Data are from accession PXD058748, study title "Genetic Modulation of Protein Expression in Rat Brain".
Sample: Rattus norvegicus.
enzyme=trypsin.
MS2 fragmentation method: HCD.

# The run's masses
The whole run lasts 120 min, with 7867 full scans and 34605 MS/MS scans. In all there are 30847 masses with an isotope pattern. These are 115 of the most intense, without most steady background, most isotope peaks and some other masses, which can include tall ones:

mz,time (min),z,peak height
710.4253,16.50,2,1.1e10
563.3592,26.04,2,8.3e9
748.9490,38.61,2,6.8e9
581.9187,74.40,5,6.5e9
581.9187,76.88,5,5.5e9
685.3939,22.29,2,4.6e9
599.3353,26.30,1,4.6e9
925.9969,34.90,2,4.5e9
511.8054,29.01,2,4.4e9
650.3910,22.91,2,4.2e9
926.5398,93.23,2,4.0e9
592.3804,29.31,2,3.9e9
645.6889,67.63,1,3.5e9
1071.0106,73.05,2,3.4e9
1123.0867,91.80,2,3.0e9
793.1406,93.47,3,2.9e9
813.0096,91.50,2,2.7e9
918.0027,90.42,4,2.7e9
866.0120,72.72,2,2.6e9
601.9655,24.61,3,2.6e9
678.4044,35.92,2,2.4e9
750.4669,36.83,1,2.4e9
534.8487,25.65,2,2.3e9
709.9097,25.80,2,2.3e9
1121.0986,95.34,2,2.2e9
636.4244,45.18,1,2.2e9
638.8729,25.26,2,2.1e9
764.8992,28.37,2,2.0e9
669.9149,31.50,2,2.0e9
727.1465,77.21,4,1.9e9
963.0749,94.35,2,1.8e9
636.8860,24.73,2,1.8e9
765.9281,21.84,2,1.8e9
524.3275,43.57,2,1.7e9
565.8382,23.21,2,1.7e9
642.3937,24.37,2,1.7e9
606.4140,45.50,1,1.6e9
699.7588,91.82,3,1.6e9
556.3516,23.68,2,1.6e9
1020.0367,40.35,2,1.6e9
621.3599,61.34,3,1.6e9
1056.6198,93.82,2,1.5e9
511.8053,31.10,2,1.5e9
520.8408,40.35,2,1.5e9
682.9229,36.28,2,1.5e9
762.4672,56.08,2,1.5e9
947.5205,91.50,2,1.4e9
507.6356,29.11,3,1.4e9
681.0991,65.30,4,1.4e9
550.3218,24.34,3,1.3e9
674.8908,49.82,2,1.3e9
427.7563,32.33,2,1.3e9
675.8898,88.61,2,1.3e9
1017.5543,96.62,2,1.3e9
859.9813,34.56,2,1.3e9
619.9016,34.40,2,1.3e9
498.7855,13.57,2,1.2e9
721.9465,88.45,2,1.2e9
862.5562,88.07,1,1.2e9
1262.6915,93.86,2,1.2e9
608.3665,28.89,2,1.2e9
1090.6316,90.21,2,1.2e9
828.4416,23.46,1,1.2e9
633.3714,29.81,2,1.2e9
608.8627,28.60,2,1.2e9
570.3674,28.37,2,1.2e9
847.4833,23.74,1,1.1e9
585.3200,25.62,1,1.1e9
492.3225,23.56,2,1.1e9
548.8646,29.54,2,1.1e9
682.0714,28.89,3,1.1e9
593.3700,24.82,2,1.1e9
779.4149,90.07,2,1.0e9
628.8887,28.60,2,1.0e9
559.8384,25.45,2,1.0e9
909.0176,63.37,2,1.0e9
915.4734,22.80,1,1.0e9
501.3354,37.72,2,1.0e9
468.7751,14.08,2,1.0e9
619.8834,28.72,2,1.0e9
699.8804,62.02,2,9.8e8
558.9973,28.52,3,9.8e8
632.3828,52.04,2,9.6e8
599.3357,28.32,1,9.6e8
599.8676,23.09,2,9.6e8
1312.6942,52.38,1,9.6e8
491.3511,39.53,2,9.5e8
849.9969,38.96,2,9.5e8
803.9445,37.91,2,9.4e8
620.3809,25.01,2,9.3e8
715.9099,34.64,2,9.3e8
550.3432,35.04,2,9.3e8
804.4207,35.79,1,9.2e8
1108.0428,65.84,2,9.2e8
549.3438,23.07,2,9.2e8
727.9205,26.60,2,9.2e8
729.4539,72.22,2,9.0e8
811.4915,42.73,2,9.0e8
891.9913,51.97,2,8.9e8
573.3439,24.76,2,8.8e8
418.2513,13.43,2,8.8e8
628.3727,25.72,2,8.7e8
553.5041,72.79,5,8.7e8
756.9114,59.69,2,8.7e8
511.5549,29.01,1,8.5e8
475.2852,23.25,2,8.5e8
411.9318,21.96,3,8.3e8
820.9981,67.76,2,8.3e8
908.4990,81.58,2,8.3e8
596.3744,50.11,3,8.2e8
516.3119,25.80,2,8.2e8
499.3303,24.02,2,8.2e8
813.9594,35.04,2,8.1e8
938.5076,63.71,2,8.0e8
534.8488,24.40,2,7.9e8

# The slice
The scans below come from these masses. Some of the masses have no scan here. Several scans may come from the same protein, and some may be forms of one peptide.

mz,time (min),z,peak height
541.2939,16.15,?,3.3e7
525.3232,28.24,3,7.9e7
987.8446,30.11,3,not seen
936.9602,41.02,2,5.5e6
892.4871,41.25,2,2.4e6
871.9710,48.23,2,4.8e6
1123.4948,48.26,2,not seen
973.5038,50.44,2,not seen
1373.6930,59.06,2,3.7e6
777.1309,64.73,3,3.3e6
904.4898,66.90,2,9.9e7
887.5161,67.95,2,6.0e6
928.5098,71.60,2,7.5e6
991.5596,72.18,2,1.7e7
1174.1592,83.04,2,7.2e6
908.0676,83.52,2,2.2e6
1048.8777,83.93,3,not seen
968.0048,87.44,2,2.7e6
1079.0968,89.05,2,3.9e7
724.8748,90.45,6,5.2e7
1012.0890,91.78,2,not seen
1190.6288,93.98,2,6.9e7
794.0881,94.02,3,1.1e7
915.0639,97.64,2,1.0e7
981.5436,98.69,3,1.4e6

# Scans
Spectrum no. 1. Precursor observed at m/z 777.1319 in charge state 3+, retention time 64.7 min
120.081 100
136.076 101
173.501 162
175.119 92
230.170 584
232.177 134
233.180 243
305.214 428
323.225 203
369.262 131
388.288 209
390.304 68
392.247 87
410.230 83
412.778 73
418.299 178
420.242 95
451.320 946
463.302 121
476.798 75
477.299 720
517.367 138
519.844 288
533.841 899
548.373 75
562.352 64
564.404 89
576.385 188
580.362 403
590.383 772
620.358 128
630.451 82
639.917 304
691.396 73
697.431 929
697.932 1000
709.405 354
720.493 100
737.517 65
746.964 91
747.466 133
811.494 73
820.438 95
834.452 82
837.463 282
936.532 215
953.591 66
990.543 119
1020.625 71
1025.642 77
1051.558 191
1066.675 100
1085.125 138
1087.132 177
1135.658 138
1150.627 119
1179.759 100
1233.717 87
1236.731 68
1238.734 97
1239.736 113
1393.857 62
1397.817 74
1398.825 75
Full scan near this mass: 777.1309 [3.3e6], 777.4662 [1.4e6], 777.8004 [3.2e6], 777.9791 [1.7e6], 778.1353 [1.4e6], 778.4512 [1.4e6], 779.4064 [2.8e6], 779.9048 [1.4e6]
Plausible peptides:
1. [TMTpro]-K[TMTpro]SELIVDVQEEK[TMTpro] (prob. 0.99)
Protein: Sodium-dependent neutral amino acid transporter B(0)AT2 (Slc6a15, Q08469)
Assigned peaks:
451.320,y1
580.362,y2
709.405,y3
837.463,y4
936.532,y5
1051.558,y6
1150.627,y7
737.517,b1
369.262,b1 2+
412.778,b2 2+
953.591,b3
477.299,b3 2+
1066.675,b4
533.841,b4 2+
1179.759,b5
590.383,b5 2+
639.917,b6 2+
1393.857,b7
697.431,b7 2+
746.964,b8 2+
562.352,y2-H2O
691.396,y3-H2O
820.438,y4-NH3
410.230,y4-H2O 2+
305.214,intact tag
697.932,b7 2+ 13C
747.466,b8 2+ 13C

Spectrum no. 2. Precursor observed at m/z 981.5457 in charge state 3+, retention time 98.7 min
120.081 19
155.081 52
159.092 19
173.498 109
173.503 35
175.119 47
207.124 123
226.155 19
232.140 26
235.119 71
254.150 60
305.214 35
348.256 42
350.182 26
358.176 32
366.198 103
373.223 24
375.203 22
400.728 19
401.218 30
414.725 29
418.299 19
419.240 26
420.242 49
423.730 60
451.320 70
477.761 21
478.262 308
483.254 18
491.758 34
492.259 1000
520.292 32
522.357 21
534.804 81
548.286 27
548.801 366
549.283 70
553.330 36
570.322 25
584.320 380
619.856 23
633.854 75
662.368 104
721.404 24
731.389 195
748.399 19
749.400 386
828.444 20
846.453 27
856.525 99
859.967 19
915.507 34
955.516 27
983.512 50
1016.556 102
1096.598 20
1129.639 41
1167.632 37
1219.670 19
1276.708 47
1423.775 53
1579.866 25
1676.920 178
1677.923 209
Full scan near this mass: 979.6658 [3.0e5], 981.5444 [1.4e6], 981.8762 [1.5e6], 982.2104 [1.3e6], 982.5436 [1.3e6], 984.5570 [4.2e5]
Plausible peptides:
1. [TMTpro]-DEISPHLAVPGVFFIC[Carbamidomethyl]PLTGVTLR (prob. 0.99)
Protein: UBX domain protein 6 (Ubxn6, A0A0G2K012)
Assigned peaks:
175.119,y1
856.525,y8
1016.556,y9
1129.639,y10
1276.708,y11
1423.775,y12
1579.866,y14
1676.920,y15
420.242,b1
549.283,b2
662.368,b3
749.400,b4
846.453,b5
983.512,b6
492.259,b6 2+
1096.598,b7
548.801,b7 2+
1167.632,b8
584.320,b8 2+
633.854,b9 2+
915.507,y17-NH3 2+
731.389,b4-H2O
828.444,b5-H2O
483.254,b6-H2O 2+
721.404,a4
955.516,a6
155.081,internal PG
207.124,internal PH-CO
235.119,internal PH
254.150,internal VPG
401.218,internal PGVF
419.240,internal PHLA
548.286,internal PGVFF
120.081,immonium F
305.214,intact tag
1677.923,y15 13C

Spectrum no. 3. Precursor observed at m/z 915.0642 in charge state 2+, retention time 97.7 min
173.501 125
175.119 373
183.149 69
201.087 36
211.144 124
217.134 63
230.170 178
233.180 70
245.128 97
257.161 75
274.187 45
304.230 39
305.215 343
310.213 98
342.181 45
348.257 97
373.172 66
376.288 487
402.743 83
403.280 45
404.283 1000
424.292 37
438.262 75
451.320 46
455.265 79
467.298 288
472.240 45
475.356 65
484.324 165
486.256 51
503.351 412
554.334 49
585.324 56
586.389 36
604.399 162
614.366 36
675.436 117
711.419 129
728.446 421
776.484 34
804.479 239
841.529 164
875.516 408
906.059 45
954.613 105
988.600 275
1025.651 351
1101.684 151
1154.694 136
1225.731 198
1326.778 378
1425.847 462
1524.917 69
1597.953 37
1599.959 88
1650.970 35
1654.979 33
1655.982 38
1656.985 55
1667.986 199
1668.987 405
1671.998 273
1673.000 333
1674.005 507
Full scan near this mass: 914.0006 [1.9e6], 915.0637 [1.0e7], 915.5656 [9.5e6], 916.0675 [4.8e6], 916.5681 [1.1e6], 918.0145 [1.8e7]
Plausible peptides:
1. [TMTpro]-VVTAEAIIPFPLVR (prob. 0.99)
Protein: Misato mitochondrial distribution and morphology regulator 1 (Msto1, A0A8I6AIT8)
Assigned peaks:
175.119,y1
274.187,y2
484.324,y4
728.446,y6
841.529,y7
954.613,y8
1025.651,y9
1154.694,y10
1225.731,y11
1326.778,y12
1425.847,y13
404.283,b1
503.351,b2
604.399,b3
675.436,b4
804.479,b5
875.516,b6
988.600,b7
1101.684,b8
257.161,y2-NH3
467.298,y4-NH3
614.366,y5-NH3
711.419,y6-NH3
586.389,b3-H2O
376.288,a1
475.356,a2
776.484,a5
906.059,precursor-H2O 2+
183.149,internal IP-CO
201.087,internal AE
211.144,internal IP
217.134,internal PF-CO
245.128,internal PF
310.213,internal PLV
342.181,internal PFP
373.172,internal TAEA
455.265,internal IPFP
554.334,internal PFPLV
305.215,intact tag

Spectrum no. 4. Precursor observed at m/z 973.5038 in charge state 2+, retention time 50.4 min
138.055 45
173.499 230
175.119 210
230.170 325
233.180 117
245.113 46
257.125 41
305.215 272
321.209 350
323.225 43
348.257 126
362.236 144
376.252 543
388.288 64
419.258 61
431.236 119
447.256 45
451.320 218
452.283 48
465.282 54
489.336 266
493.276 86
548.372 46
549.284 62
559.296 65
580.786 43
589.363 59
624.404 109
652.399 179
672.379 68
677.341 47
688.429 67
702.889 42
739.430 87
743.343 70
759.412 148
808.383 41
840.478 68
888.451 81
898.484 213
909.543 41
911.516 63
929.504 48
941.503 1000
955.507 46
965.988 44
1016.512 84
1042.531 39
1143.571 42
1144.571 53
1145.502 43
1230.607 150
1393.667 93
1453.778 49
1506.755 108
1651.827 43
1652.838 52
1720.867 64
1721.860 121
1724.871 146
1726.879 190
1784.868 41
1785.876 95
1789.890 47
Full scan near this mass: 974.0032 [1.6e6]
Plausible peptides:
1. [TMTpro]-ALYSTAM[Oxidation]ESIQGGAAR (prob. 0.99)
Protein: 1-phosphatidylinositol-4-phosphate 5-kinase (Pip5k1c, F1M8H6)
Assigned peaks:
175.119,y1
431.236,y5
559.296,y6
672.379,y7
759.412,y8
888.451,y9
376.252,b1
489.336,b2
652.399,b3
739.430,b4
840.478,b5
911.516,b6
1042.531,y11-CH4SO
1143.571,y12-CH4SO
1230.607,y13-CH4SO
1393.667,y14-CH4SO
1506.755,y15-CH4SO
348.257,a1
624.404,a3
941.503,precursor-CH4SO 2+
257.125,internal GGAA
305.215,intact tag
1144.571,y12-CH4SO 13C

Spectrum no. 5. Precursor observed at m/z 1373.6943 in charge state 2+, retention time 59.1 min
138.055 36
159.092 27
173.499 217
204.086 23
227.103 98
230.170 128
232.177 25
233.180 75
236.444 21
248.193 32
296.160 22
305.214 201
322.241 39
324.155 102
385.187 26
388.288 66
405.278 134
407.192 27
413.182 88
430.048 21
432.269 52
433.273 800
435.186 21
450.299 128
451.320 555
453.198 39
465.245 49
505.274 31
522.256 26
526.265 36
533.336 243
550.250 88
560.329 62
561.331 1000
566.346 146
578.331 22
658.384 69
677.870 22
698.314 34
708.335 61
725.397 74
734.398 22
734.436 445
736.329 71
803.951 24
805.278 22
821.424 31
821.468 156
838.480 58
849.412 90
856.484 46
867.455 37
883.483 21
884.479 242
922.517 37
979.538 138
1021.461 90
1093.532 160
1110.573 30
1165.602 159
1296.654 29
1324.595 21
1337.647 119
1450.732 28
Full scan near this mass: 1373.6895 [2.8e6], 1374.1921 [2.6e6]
Plausible peptides:
1. [TMTpro]-QQPPEPEWIGDGEGTSPADK[TMTpro] (prob. 0.99)
Protein: ATP-binding cassette sub-family F member 1 (Abcf1, Q6MG08)
Assigned peaks:
451.320,y1
566.346,y2
734.436,y4
821.468,y5
922.517,y6
979.538,y7
1165.602,y9
1337.647,y11
1450.732,y12
1093.532,y18 2+
433.273,b1
561.331,b2
658.384,b3
884.479,b5
1110.573,b7
1296.654,b8
867.455,b5-NH3
405.278,a1
533.336,a2
856.484,a5
227.103,internal PE
324.155,internal PPE
413.182,internal PEW
453.198,internal PEPE
526.265,internal PEWI
550.250,internal PPEPE
698.314,internal PEWIGD
736.329,internal PPEPEW
159.092,immonium W
305.214,intact tag

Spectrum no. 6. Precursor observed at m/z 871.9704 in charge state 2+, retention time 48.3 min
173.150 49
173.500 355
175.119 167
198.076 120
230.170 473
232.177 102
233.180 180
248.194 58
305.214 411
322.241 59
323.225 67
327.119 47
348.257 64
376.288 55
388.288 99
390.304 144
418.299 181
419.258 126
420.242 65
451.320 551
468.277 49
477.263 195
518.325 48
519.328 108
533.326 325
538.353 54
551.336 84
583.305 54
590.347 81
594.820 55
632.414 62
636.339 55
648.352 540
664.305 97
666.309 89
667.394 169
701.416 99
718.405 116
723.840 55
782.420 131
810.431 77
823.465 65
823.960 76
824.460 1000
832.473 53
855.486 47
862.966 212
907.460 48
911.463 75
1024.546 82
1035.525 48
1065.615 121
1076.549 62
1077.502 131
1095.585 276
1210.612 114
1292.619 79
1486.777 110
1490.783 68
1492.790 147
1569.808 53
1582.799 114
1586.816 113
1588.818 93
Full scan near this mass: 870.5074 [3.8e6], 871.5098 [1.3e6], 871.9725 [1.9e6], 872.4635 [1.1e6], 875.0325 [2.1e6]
Plausible peptides:
1. [TMTpro]-LDDALEDTDK[TMTpro] (prob. 0.99)
Protein: Cd99 protein (Cd99, B4F7A5)
Assigned peaks:
451.320,y1
667.394,y3
782.420,y4
911.463,y5
1024.546,y6
1095.585,y7
1210.612,y8
418.299,b1
533.326,b2
648.352,b3
832.473,b5
1076.549,b7
1292.619,b9
390.304,a1
862.966,precursor-H2O 2+
305.214,intact tag

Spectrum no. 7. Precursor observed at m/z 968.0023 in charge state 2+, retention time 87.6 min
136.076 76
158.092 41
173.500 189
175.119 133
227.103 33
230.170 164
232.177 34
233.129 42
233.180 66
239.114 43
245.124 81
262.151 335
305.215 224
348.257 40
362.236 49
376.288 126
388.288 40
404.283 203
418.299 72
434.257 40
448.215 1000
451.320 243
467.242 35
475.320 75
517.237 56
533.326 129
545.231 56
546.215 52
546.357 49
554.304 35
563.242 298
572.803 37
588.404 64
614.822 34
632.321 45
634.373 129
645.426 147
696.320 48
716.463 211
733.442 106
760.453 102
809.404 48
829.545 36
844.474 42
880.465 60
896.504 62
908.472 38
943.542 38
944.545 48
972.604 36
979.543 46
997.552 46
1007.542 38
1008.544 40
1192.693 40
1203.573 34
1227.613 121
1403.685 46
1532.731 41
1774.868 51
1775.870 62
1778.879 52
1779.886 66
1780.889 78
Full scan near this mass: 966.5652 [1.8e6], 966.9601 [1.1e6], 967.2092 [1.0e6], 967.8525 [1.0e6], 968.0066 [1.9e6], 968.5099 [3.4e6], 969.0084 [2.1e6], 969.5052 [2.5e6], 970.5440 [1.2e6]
Plausible peptides:
1. [TMTpro]-VETVYTYLVDGESR (prob. 0.99)
Protein: cGMP-dependent 3',5'-cyclic phosphodiesterase (Pde2a, Q01062)
Assigned peaks:
175.119,y1
262.151,y2
448.215,y4
563.242,y5
404.283,b1
533.326,b2
634.373,b3
733.442,b4
896.504,b5
997.552,b6
158.092,y1-NH3
245.124,y2-NH3
545.231,y5-H2O
546.215,y5-NH3
979.543,b6-H2O
376.288,a1
136.076,immonium Y
305.215,intact tag
Likely interfering peptide: [TMTpro]-EM[Oxidation]DIVVHTLSTYPELNSSIK[TMTpro] (3+), giving y1 451.320, b3 696.320, b4 809.404, b5 908.472, b6 1007.542

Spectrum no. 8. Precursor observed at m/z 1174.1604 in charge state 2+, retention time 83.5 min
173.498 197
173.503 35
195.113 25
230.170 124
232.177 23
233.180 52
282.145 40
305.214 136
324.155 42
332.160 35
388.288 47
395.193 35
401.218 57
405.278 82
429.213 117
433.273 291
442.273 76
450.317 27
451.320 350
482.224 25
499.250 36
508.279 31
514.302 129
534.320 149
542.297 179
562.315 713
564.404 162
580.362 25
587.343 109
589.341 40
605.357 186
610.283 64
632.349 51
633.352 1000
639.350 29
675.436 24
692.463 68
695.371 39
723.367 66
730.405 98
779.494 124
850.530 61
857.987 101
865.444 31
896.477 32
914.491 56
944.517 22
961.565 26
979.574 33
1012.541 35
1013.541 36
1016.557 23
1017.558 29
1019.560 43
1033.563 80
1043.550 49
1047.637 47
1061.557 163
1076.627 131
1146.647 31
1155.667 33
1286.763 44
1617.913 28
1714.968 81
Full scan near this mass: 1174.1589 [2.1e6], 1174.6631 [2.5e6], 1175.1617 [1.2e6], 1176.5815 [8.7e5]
Plausible peptides:
1. [TMTpro]-QEAPPSFLPPEASQLK[TMTpro] (prob. 0.99)
Protein: Heterogeneous nuclear ribonucleoprotein U-like 1 (Hnrnpul1, D4A962)
Assigned peaks:
451.320,y1
564.404,y2
692.463,y3
779.494,y4
850.530,y5
979.574,y6
1076.627,y7
587.343,y8 2+
1286.763,y9
1617.913,y12
1714.968,y13
857.987,y13 2+
433.273,b1
562.315,b2
633.352,b3
730.405,b4
914.491,b6
1061.557,b7
675.436,y3-NH3
961.565,y6-H2O
1155.667,y8-H2O
896.477,b6-H2O
1043.550,b7-H2O
405.278,a1
534.320,a2
605.357,a3
1033.563,a7
195.113,internal PP
282.145,internal PPS
324.155,internal PPE
332.160,internal PSF
395.193,internal EAPP
429.213,internal PPSF
482.224,internal PPEAS
542.297,internal PPSFL
610.283,internal PPEASQ
639.350,internal PPSFLP
305.214,intact tag

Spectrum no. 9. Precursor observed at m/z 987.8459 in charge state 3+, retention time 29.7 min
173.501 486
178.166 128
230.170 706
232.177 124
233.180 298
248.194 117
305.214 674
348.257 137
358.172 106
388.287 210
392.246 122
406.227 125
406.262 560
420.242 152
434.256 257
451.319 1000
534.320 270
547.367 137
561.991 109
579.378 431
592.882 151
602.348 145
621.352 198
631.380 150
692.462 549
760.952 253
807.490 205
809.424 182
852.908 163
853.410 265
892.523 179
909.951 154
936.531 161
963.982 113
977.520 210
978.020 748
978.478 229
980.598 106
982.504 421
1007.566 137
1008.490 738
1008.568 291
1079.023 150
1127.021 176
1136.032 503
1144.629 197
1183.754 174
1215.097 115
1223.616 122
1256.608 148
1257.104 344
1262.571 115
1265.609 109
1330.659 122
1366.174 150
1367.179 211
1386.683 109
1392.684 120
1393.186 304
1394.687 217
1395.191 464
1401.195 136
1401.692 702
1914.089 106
Plausible peptides:
1. [TMTpro]-TQSSGQDGRPQEELHAEDLQK[TMTpro] (prob. 0.99)
Protein: 1-phosphatidylinositol-4-phosphate 5-kinase (Pip5k1c, F1M8H6)
Assigned peaks:
451.319,y1
579.378,y2
692.462,y3
807.490,y4
936.531,y5
1007.566,y6
1144.629,y7
977.520,y14 2+
406.262,b1
534.320,b2
621.352,b3
1008.490,b7
852.908,b13 2+
1127.021,b18-NH3 2+
305.214,intact tag
853.410,b13 2+ 13C

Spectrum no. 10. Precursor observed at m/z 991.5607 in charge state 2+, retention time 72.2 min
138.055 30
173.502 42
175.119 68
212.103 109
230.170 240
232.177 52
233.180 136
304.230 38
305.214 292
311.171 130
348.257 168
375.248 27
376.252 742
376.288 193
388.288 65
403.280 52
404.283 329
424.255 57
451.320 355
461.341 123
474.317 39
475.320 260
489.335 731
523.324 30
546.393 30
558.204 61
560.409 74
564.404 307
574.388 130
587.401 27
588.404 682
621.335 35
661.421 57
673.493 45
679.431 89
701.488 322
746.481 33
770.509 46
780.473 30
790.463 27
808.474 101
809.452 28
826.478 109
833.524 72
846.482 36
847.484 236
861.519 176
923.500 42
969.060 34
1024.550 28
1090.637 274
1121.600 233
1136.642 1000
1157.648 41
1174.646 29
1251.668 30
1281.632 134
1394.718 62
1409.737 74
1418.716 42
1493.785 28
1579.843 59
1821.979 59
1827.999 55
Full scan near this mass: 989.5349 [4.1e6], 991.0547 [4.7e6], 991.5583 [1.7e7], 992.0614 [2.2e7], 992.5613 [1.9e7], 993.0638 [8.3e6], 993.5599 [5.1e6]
Plausible peptides:
1. [TMTpro]-AIVIC[Carbamidomethyl]PTDEDLK[TMTpro] (prob. 0.99)
Protein: Heterogeneous nuclear ribonucleoprotein U-like 1 (Hnrnpul1, D4A962)
Assigned peaks:
451.320,y1
564.404,y2
679.431,y3
808.474,y4
923.500,y5
1024.550,y6
1121.600,y7
1281.632,y8
1394.718,y9
1493.785,y10
376.252,b1
489.335,b2
588.404,b3
701.488,b4
861.519,b5
1174.646,b8
1418.716,b10
546.393,y2-H2O
661.421,y3-H2O
790.463,y4-H2O
348.257,a1
461.341,a2
560.409,a3
673.493,a4
833.524,a5
558.204,internal PTDED
305.214,intact tag

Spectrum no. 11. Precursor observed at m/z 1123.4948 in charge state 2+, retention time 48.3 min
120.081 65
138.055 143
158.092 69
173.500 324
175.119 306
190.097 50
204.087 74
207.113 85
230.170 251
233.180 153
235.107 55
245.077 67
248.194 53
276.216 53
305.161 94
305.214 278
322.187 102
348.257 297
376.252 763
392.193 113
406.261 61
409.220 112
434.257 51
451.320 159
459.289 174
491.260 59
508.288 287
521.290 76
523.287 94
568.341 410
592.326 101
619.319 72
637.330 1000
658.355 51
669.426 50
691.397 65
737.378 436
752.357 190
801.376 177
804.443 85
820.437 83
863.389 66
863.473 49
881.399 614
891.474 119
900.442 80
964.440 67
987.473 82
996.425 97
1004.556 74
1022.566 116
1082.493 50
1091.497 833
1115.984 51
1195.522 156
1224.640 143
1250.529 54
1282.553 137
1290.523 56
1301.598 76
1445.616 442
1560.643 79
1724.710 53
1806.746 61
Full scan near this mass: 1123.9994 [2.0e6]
Plausible peptides:
1. [TMTpro]-AM[Oxidation]YDYSAQDEDEVSFR (prob. 0.99)
Protein: Nebulette (Nebl, D4A164)
Assigned peaks:
175.119,y1
322.187,y2
409.220,y3
508.288,y4
637.330,y5
752.357,y6
881.399,y7
996.425,y8
1195.522,y10
1282.553,y11
1445.616,y12
1560.643,y13
376.252,b1
523.287,b2
801.376,b4
964.440,b5
158.092,y1-NH3
305.161,y2-NH3
392.193,y3-NH3
491.260,y4-NH3
619.319,y5-H2O
863.389,y7-H2O
1806.746,y15-CH4SO
459.289,b2-CH4SO
737.378,b4-CH4SO
900.442,b5-CH4SO
987.473,b6-CH4SO
1301.598,b9-CH4SO
348.257,a1
658.355,a3
1091.497,precursor-CH4SO 2+
207.113,internal SF-CO
235.107,internal SF
245.077,internal DE
120.081,immonium F
305.214,intact tag

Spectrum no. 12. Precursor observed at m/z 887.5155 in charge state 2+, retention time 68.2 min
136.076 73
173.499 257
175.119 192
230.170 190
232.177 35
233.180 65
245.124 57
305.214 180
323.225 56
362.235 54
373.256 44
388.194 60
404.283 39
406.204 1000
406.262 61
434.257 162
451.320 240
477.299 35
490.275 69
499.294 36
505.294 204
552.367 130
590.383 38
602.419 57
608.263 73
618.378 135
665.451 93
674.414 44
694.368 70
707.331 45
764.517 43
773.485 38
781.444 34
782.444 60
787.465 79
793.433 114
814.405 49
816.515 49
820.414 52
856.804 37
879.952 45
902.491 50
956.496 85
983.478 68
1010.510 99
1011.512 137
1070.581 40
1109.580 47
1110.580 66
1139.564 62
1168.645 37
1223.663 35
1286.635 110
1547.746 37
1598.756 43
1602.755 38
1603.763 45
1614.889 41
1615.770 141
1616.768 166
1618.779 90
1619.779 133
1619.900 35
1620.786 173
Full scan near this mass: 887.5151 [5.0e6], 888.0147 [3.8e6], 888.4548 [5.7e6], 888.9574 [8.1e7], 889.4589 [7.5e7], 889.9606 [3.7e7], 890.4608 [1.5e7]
Plausible peptides:
1. [TMTpro]-EAIYNDVLTK[TMTpro] (prob. 0.99)
Protein: Transcriptional regulator ATRX (Atrx, A0A8I6GFB1)
Assigned peaks:
451.320,y1
552.367,y2
665.451,y3
764.517,y4
434.257,b1
505.294,b2
618.378,b3
781.444,b4
1010.510,b6
1109.580,b7
406.262,a1
477.299,a2
590.383,a3
136.076,immonium Y
305.214,intact tag

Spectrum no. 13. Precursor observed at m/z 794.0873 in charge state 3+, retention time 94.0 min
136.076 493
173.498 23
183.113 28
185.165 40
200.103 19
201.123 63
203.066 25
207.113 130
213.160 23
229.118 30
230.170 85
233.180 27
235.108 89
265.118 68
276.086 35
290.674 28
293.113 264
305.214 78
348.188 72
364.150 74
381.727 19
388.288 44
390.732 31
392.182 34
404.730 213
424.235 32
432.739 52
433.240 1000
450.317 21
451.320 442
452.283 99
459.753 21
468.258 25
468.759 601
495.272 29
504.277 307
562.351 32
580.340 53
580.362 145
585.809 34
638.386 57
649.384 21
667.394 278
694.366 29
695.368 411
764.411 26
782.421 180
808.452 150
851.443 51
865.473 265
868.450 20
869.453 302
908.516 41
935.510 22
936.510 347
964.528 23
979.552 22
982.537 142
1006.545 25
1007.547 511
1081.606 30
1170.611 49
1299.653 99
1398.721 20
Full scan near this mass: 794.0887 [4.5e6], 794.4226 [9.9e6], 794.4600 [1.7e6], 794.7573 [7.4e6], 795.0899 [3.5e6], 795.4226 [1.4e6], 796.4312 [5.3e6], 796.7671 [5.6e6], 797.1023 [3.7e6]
Plausible peptides:
1. [TMTpro]-FQDLGAAYEVLSDSEK[TMTpro] (prob. 0.99)
Protein: DnaJ homolog subfamily B member 11 (Dnajb11, Q6TUG0)
Assigned peaks:
451.320,y1
580.362,y2
667.394,y3
782.421,y4
869.453,y5
982.537,y6
1081.606,y7
452.283,b1
580.340,b2
695.368,b3
808.452,b4
865.473,b5
936.510,b6
1007.547,b7
1170.611,b8
1299.653,b9
1398.721,b10
562.351,y2-H2O
649.384,y3-H2O
764.411,y4-H2O
851.443,y5-H2O
964.528,y6-H2O
908.516,a6
979.552,a7
183.113,internal LS-H2O
185.165,internal VL-CO
200.103,internal GAA
201.123,internal LS
203.066,internal SD
207.113,internal AY-CO
213.160,internal VL
229.118,internal DL
235.108,internal AY
265.118,internal YE-CO
293.113,internal YE
364.150,internal AYE
392.182,internal YEV
136.076,immonium Y
305.214,intact tag

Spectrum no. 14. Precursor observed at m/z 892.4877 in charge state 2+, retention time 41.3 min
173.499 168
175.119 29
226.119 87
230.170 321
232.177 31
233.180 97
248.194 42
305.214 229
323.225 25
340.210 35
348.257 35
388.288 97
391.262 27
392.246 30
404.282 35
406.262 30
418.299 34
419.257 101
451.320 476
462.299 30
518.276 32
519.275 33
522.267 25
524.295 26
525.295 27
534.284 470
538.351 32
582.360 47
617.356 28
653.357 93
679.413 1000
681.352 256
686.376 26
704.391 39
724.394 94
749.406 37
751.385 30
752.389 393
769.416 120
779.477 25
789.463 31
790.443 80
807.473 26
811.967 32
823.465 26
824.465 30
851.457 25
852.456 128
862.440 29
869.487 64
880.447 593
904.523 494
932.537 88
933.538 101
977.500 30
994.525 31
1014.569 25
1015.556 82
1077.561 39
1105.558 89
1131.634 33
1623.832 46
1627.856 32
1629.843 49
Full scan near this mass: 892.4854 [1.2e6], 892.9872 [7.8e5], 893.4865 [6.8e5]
Plausible peptides:
1. [TMTpro]-NDFAQPQPMK[TMTpro] (prob. 0.99)
Protein: Neuropilin and tolloid-like protein 2 (Neto2, C6K2K4)
Assigned peaks:
451.320,y1
582.360,y2
679.413,y3
807.473,y4
904.523,y5
419.257,b1
534.284,b2
681.352,b3
752.389,b4
880.447,b5
977.500,b6
1105.558,b7
789.463,y4-H2O
790.443,y4-NH3
1015.556,y6-NH3
862.440,b5-H2O
391.262,a1
653.357,a3
724.394,a4
852.456,a5
1077.561,a7
226.119,internal QP
305.214,intact tag

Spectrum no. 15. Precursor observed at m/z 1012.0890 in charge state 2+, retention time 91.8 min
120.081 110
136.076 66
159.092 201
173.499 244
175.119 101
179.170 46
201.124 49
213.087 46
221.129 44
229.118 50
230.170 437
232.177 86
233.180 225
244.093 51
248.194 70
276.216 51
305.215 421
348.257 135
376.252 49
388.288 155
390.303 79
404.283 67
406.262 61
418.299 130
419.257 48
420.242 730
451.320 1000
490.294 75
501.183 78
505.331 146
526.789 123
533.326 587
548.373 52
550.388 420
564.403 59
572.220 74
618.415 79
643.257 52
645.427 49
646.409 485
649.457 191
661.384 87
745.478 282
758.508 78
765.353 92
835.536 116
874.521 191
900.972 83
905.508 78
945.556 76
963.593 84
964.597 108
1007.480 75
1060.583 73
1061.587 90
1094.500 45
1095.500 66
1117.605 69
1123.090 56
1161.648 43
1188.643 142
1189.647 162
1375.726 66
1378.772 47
Plausible peptides:
1. [TMTpro]-DILVEADGAWVVK[TMTpro] (prob. 0.99)
Protein: non-specific serine/threonine protein kinase (Stk38l, A0ABK0LVI7)
Assigned peaks:
451.320,y1
550.388,y2
649.457,y3
835.536,y4
963.593,y6
420.242,b1
533.326,b2
646.409,b3
745.478,b4
874.521,b5
945.556,b6
1060.583,b7
1117.605,b8
1188.643,b9
1061.587,y7-NH3
505.331,a2
618.415,a3
201.124,internal VE-CO
229.118,internal VE
244.093,internal ADG
159.092,immonium W
305.215,intact tag
1189.647,b9 13C

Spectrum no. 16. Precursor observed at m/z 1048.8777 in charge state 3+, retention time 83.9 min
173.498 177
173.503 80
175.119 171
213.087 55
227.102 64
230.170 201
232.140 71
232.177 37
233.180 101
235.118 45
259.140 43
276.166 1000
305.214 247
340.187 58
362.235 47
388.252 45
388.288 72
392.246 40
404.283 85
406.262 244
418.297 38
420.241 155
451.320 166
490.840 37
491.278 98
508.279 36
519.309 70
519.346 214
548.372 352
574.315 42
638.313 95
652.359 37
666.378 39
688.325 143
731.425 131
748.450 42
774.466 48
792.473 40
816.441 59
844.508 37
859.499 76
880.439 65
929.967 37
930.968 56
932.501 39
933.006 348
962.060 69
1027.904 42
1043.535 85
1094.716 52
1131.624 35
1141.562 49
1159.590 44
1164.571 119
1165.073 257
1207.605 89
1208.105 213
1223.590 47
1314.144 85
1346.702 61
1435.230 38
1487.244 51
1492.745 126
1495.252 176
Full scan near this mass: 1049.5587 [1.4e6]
Plausible peptides:
1. [TMTpro]-TLPDLSEAGPFQGQQLGSGLRPAEDTR (prob. 0.90)
Protein: Serine/threonine-protein kinase (Ulk1, D3ZMG0)
Assigned peaks:
175.119,y1
276.166,y2
688.325,y6
1207.605,y23 2+
406.262,b1
519.346,b2
731.425,b4
844.508,b5
1131.624,b8
1435.230,b25 2+
259.140,y2-NH3
1141.562,y11-NH3
305.214,intact tag
1208.105,y23 2+ 13C
Likely interfering peptide: [TMTpro]-DAM[Oxidation]LENQTPELFQDVNK[TMTpro]PK[TMTpro] (3+), giving y1 451.320, b2 491.278, y2 548.372, b3 638.313, b5 880.439, y4 1094.716, b8 1223.590

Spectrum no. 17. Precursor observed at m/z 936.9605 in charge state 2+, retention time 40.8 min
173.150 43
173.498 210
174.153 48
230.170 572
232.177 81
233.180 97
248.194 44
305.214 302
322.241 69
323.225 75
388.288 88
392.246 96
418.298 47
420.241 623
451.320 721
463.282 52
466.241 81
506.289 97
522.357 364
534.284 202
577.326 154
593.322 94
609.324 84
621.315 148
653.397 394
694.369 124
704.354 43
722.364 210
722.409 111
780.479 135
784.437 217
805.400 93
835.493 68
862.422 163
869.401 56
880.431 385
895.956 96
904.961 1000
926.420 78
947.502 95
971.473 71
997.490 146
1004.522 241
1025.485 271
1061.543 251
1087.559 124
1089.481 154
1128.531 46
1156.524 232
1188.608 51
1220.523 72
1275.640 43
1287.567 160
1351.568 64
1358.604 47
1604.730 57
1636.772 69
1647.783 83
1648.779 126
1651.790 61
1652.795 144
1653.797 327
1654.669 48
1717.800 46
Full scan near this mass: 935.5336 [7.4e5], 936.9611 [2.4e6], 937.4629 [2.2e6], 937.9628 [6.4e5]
Plausible peptides:
1. [TMTpro]-DNSTM[Oxidation]GYMMAK[TMTpro] (prob. 0.99)
Protein: Heat shock protein HSP 90-beta (Hsp90ab1, P34058)
Assigned peaks:
451.320,y1
522.357,y2
653.397,y3
784.437,y4
947.502,y5
1004.522,y6
420.241,b1
534.284,b2
621.315,b3
722.364,b4
869.401,b5
926.420,b6
1089.481,b7
1220.523,b8
1351.568,b9
1087.559,y7-CH4SO
1188.608,y8-CH4SO
1275.640,y9-CH4SO
704.354,b4-H2O
805.400,b5-CH4SO
862.422,b6-CH4SO
1025.485,b7-CH4SO
1156.524,b8-CH4SO
1287.567,b9-CH4SO
1358.604,b10-CH4SO
392.246,a1
506.289,a2
593.322,a3
694.369,a4
904.961,precursor-CH4SO 2+
305.214,intact tag

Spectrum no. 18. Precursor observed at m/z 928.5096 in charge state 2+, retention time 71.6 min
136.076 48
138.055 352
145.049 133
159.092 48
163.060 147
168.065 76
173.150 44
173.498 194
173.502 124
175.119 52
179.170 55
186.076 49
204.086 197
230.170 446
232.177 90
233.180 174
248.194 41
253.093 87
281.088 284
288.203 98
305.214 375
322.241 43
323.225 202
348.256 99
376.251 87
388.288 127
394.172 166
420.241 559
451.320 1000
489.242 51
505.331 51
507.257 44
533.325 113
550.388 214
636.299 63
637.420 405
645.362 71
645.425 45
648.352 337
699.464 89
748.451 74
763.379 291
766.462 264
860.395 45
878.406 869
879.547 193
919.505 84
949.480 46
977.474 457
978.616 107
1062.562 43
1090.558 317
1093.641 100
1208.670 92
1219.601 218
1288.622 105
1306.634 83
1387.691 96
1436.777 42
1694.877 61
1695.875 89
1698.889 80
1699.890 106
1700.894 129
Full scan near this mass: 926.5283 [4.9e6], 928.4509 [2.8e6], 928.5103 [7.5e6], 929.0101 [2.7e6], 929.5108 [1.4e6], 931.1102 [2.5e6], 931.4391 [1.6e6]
Plausible peptides:
1. [TMTpro]-DLDDDVIESVK[TMTpro] (prob. 0.99)
Protein: Sodium-dependent neutral amino acid transporter B(0)AT2 (Slc6a15, Q08469)
Assigned peaks:
451.320,y1
550.388,y2
637.420,y3
766.462,y4
879.547,y5
978.616,y6
1093.641,y7
1208.670,y8
1436.777,y10
420.241,b1
533.325,b2
648.352,b3
763.379,b4
878.406,b5
977.474,b6
1090.558,b7
1219.601,b8
1306.634,b9
748.451,y4-H2O
860.395,b5-H2O
1288.622,b9-H2O
1387.691,b10-H2O
505.331,a2
949.480,a6
1062.562,a7
919.505,precursor-H2O 2+
305.214,intact tag

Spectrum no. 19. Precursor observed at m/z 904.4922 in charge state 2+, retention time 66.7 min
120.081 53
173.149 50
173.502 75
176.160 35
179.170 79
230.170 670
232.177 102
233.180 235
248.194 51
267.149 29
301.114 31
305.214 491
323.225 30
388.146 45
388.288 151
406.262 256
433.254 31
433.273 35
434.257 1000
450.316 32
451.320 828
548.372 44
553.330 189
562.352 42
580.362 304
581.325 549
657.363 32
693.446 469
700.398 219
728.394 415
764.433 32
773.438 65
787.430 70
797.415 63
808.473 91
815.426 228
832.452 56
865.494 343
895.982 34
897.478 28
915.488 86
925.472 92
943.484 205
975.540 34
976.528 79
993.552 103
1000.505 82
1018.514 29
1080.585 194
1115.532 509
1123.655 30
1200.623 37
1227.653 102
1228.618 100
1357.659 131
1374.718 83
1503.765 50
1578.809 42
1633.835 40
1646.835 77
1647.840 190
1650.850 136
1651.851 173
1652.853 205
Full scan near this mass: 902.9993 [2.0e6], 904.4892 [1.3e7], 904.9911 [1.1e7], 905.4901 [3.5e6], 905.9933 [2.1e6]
Plausible peptides:
1. [TMTpro]-EFFSQGDLEK[TMTpro] (prob. 0.99)
Protein: cGMP-dependent 3',5'-cyclic phosphodiesterase (Pde2a, Q01062)
Assigned peaks:
451.320,y1
580.362,y2
693.446,y3
808.473,y4
865.494,y5
433.254,y5 2+
993.552,y6
1080.585,y7
1227.653,y8
1374.718,y9
434.257,b1
581.325,b2
728.394,b3
815.426,b4
943.484,b5
1000.505,b6
1115.532,b7
1228.618,b8
1357.659,b9
562.352,y2-H2O
975.540,y6-H2O
976.528,y6-NH3
797.415,b4-H2O
925.472,b5-H2O
406.262,a1
553.330,a2
700.398,a3
787.430,a4
915.488,a5
1200.623,a8
895.982,precursor-NH3 2+
301.114,internal QGD
388.146,internal SQGD
120.081,immonium F
305.214,intact tag

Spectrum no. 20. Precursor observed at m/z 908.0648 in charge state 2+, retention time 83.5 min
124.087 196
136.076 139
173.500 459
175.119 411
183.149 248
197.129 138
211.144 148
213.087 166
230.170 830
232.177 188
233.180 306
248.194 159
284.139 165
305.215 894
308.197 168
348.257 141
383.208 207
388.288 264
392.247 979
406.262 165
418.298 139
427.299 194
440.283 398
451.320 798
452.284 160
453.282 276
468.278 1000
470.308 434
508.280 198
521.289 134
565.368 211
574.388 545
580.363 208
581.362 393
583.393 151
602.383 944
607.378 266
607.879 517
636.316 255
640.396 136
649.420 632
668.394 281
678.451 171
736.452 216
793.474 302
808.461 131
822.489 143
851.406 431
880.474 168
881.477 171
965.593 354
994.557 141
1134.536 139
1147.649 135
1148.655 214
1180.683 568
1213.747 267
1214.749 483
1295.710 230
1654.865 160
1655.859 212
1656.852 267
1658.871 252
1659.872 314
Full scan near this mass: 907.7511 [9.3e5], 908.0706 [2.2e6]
Plausible peptides:
1. [TMTpro]-SPLPPILGSPTK[TMTpro] (prob. 0.99)
Protein: Serine/threonine-protein kinase (Ulk1, D3ZMG0)
Assigned peaks:
451.320,y1
649.420,y3
736.452,y4
793.474,y5
1213.747,y9
607.378,y9 2+
392.247,b1
602.383,b3
574.388,a3
308.197,internal PLP
468.278,internal PILGS
305.215,intact tag

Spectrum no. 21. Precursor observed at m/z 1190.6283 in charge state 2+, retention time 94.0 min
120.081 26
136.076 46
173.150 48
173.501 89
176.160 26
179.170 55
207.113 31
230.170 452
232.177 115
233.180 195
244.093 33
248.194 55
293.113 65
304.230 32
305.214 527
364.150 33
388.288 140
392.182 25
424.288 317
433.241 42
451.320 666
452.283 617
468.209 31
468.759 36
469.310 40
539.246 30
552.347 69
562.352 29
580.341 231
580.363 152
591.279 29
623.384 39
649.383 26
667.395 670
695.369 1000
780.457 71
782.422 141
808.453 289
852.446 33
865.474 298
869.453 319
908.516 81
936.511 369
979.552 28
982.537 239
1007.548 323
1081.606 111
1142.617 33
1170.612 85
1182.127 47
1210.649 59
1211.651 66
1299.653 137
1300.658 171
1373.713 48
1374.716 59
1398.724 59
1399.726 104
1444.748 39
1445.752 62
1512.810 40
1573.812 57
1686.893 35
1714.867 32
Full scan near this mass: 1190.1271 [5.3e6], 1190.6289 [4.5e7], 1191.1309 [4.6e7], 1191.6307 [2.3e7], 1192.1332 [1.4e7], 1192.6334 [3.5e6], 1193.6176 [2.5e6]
The same neutral mass as scan 13, at another charge and at about the same time. Shared peaks include that scan's b10, y1, y2, y3, y4, y5, y6 and y7.
Plausible peptides:
1. [TMTpro]-FQDLGAAYEVLSDSEK[TMTpro] (prob. 0.99)
Protein: DnaJ homolog subfamily B member 11 (Dnajb11, Q6TUG0)
Assigned peaks:
451.320,y1
580.363,y2
667.395,y3
782.422,y4
869.453,y5
982.537,y6
1081.606,y7
1210.649,y8
1373.713,y9
1444.748,y10
452.283,b1
580.341,b2
695.369,b3
808.453,b4
865.474,b5
936.511,b6
1007.548,b7
1170.612,b8
1299.653,b9
1398.724,b10
562.352,y2-H2O
649.383,y3-H2O
424.288,a1
552.347,a2
780.457,a4
908.516,a6
979.552,a7
1142.617,a8
1182.127,precursor-NH3 2+
244.093,internal QD
293.113,internal YE
364.150,internal AYE
392.182,internal YEV
120.081,immonium F
136.076,immonium Y
305.214,intact tag
1211.651,y8 13C
1300.658,b9 13C
1374.716,y9 13C
1445.752,y10 13C

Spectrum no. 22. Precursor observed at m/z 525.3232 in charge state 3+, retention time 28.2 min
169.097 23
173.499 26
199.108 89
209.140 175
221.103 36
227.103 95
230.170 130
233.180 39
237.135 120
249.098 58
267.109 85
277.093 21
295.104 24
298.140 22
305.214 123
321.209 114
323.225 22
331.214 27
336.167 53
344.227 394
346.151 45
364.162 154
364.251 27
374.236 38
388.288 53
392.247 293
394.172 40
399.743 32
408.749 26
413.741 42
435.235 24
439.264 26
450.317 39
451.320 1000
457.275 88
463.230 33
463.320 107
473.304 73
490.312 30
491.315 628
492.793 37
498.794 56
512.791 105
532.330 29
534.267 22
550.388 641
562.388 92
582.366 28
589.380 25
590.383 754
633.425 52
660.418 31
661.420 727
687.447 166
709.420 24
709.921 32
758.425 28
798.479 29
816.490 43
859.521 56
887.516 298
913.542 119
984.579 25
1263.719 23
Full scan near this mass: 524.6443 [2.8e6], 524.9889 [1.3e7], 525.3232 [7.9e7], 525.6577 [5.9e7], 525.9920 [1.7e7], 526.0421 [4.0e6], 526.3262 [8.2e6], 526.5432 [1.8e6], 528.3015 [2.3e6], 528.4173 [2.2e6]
Plausible peptides:
1. [TMTpro]-SVVAPEHVK[TMTpro] (prob. 0.99)
Protein: Transcription elongation factor SPT5 (Supt5h, A0A8I5ZR84)
Assigned peaks:
451.320,y1
550.388,y2
687.447,y3
344.227,y3 2+
816.490,y4
408.749,y4 2+
913.542,y5
457.275,y5 2+
984.579,y6
492.793,y6 2+
392.247,b1
491.315,b2
590.383,b3
661.420,b4
887.516,b6
512.791,b7 2+
798.479,y4-H2O
399.743,y4-H2O 2+
473.304,b2-H2O
364.251,a1
463.320,a2
562.388,a3
633.425,a4
859.521,a6
169.097,internal AP
199.108,internal PE-CO
209.140,internal HV-CO
227.103,internal PE
237.135,internal HV
249.098,internal EH-H2O
267.109,internal EH
298.140,internal APE
346.151,internal PEH-H2O
364.162,internal PEH
463.230,internal PEHV
305.214,intact tag

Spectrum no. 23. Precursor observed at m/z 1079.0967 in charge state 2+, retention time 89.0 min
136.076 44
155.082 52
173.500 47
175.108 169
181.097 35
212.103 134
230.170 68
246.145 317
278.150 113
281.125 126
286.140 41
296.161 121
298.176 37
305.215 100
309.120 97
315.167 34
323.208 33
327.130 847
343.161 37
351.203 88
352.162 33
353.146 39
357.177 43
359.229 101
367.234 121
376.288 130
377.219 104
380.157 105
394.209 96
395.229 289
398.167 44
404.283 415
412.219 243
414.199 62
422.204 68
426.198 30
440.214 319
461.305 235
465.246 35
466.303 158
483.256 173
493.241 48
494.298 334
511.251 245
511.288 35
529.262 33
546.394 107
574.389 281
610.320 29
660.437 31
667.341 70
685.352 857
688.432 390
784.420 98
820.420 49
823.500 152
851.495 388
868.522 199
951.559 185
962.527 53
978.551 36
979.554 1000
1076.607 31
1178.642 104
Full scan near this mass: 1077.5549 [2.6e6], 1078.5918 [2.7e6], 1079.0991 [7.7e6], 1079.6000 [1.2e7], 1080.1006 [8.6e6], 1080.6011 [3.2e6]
Plausible peptides:
1. [TMTpro]-VGINYQPPTVVPGGDLAR (prob. 0.90)
Protein: Tubulin alpha-1C chain (Tuba1c, Q6AYZ1)
Assigned peaks:
404.283,b1
461.305,b2
574.389,b3
688.432,b4
851.495,b5
979.554,b6
1076.607,b7
962.527,b6-NH3
376.288,a1
546.394,a3
660.437,a4
823.500,a5
951.559,a6
155.082,internal PG
212.103,internal PGG
278.150,internal PPT-H2O
286.140,internal GDL
296.161,internal PPT
298.176,internal PTV
327.130,internal PGGD
343.161,internal GGDL
357.177,internal GDLA
395.229,internal PPTV
440.214,internal PGGDL
494.298,internal PPTVV
511.251,internal PGGDLA
136.076,immonium Y
305.215,intact tag

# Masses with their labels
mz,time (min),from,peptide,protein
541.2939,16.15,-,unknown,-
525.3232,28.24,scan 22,[TMTpro]-SVVAPEHVK[TMTpro],Supt5h
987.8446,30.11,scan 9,[TMTpro]-TQSSGQDGRPQEELHAEDLQK[TMTpro],Pip5k1c
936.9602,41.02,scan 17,[TMTpro]-DNSTM[Oxidation]GYMMAK[TMTpro],Hsp90ab1
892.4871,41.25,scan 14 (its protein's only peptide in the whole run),[TMTpro]-NDFAQPQPMK[TMTpro],Neto2 (rests on one peptide)
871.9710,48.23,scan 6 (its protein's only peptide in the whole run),[TMTpro]-LDDALEDTDK[TMTpro],Cd99 (rests on one peptide)
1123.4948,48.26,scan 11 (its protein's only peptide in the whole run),[TMTpro]-AM[Oxidation]YDYSAQDEDEVSFR,Nebl (rests on one peptide)
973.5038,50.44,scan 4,[TMTpro]-ALYSTAM[Oxidation]ESIQGGAAR,Pip5k1c
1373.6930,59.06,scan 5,[TMTpro]-QQPPEPEWIGDGEGTSPADK[TMTpro],Abcf1
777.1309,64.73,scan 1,[TMTpro]-K[TMTpro]SELIVDVQEEK[TMTpro],Slc6a15
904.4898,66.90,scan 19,[TMTpro]-EFFSQGDLEK[TMTpro],Pde2a
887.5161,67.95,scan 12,[TMTpro]-EAIYNDVLTK[TMTpro],Atrx
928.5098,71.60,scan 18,[TMTpro]-DLDDDVIESVK[TMTpro],Slc6a15
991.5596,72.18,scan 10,[TMTpro]-AIVIC[Carbamidomethyl]PTDEDLK[TMTpro],Hnrnpul1
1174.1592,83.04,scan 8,[TMTpro]-QEAPPSFLPPEASQLK[TMTpro],Hnrnpul1
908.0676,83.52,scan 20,[TMTpro]-SPLPPILGSPTK[TMTpro],Ulk1
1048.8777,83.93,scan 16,[TMTpro]-TLPDLSEAGPFQGQQLGSGLRPAEDTR,Ulk1
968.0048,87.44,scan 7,[TMTpro]-VETVYTYLVDGESR,Pde2a
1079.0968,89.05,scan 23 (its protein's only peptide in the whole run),[TMTpro]-VGINYQPPTVVPGGDLAR,Tuba1c (rests on one peptide)
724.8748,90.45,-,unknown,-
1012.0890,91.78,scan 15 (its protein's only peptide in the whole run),[TMTpro]-DILVEADGAWVVK[TMTpro],Stk38l (rests on one peptide)
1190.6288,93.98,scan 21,[TMTpro]-FQDLGAAYEVLSDSEK[TMTpro],Dnajb11
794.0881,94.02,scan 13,[TMTpro]-FQDLGAAYEVLSDSEK[TMTpro],Dnajb11
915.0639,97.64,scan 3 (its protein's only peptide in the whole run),[TMTpro]-VVTAEAIIPFPLVR,Msto1 (rests on one peptide)
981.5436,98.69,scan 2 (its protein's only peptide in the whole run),[TMTpro]-DEISPHLAVPGVFFIC[Carbamidomethyl]PLTGVTLR,Ubxn6 (rests on one peptide)

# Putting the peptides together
- Scans 1 and 18: 2 peptides of Sodium-dependent neutral amino acid transporter B(0)AT2 (Slc6a15, Q08469). These scans cover residues 11-21 and 36-47 of its 729 residues.
- Scans 4 and 9: 2 peptides of 1-phosphatidylinositol-4-phosphate 5-kinase (Pip5k1c, F1M8H6). These scans cover residues 352-367 and 552-572 of its 688 residues.
- Scans 7 and 19: 2 peptides of cGMP-dependent 3',5'-cyclic phosphodiesterase (Pde2a, Q01062). These scans cover residues 69-82 and 817-826 of its 928 residues.
- Scans 8 and 10: 2 peptides of Heterogeneous nuclear ribonucleoprotein U-like 1 (Hnrnpul1, D4A962). These scans cover residues 149-164 and 530-541 of its 860 residues.
- Scans 16 and 20: 2 peptides of Serine/threonine-protein kinase (Ulk1, D3ZMG0). These scans cover residues 620-631 and 665-691 of its 1057 residues.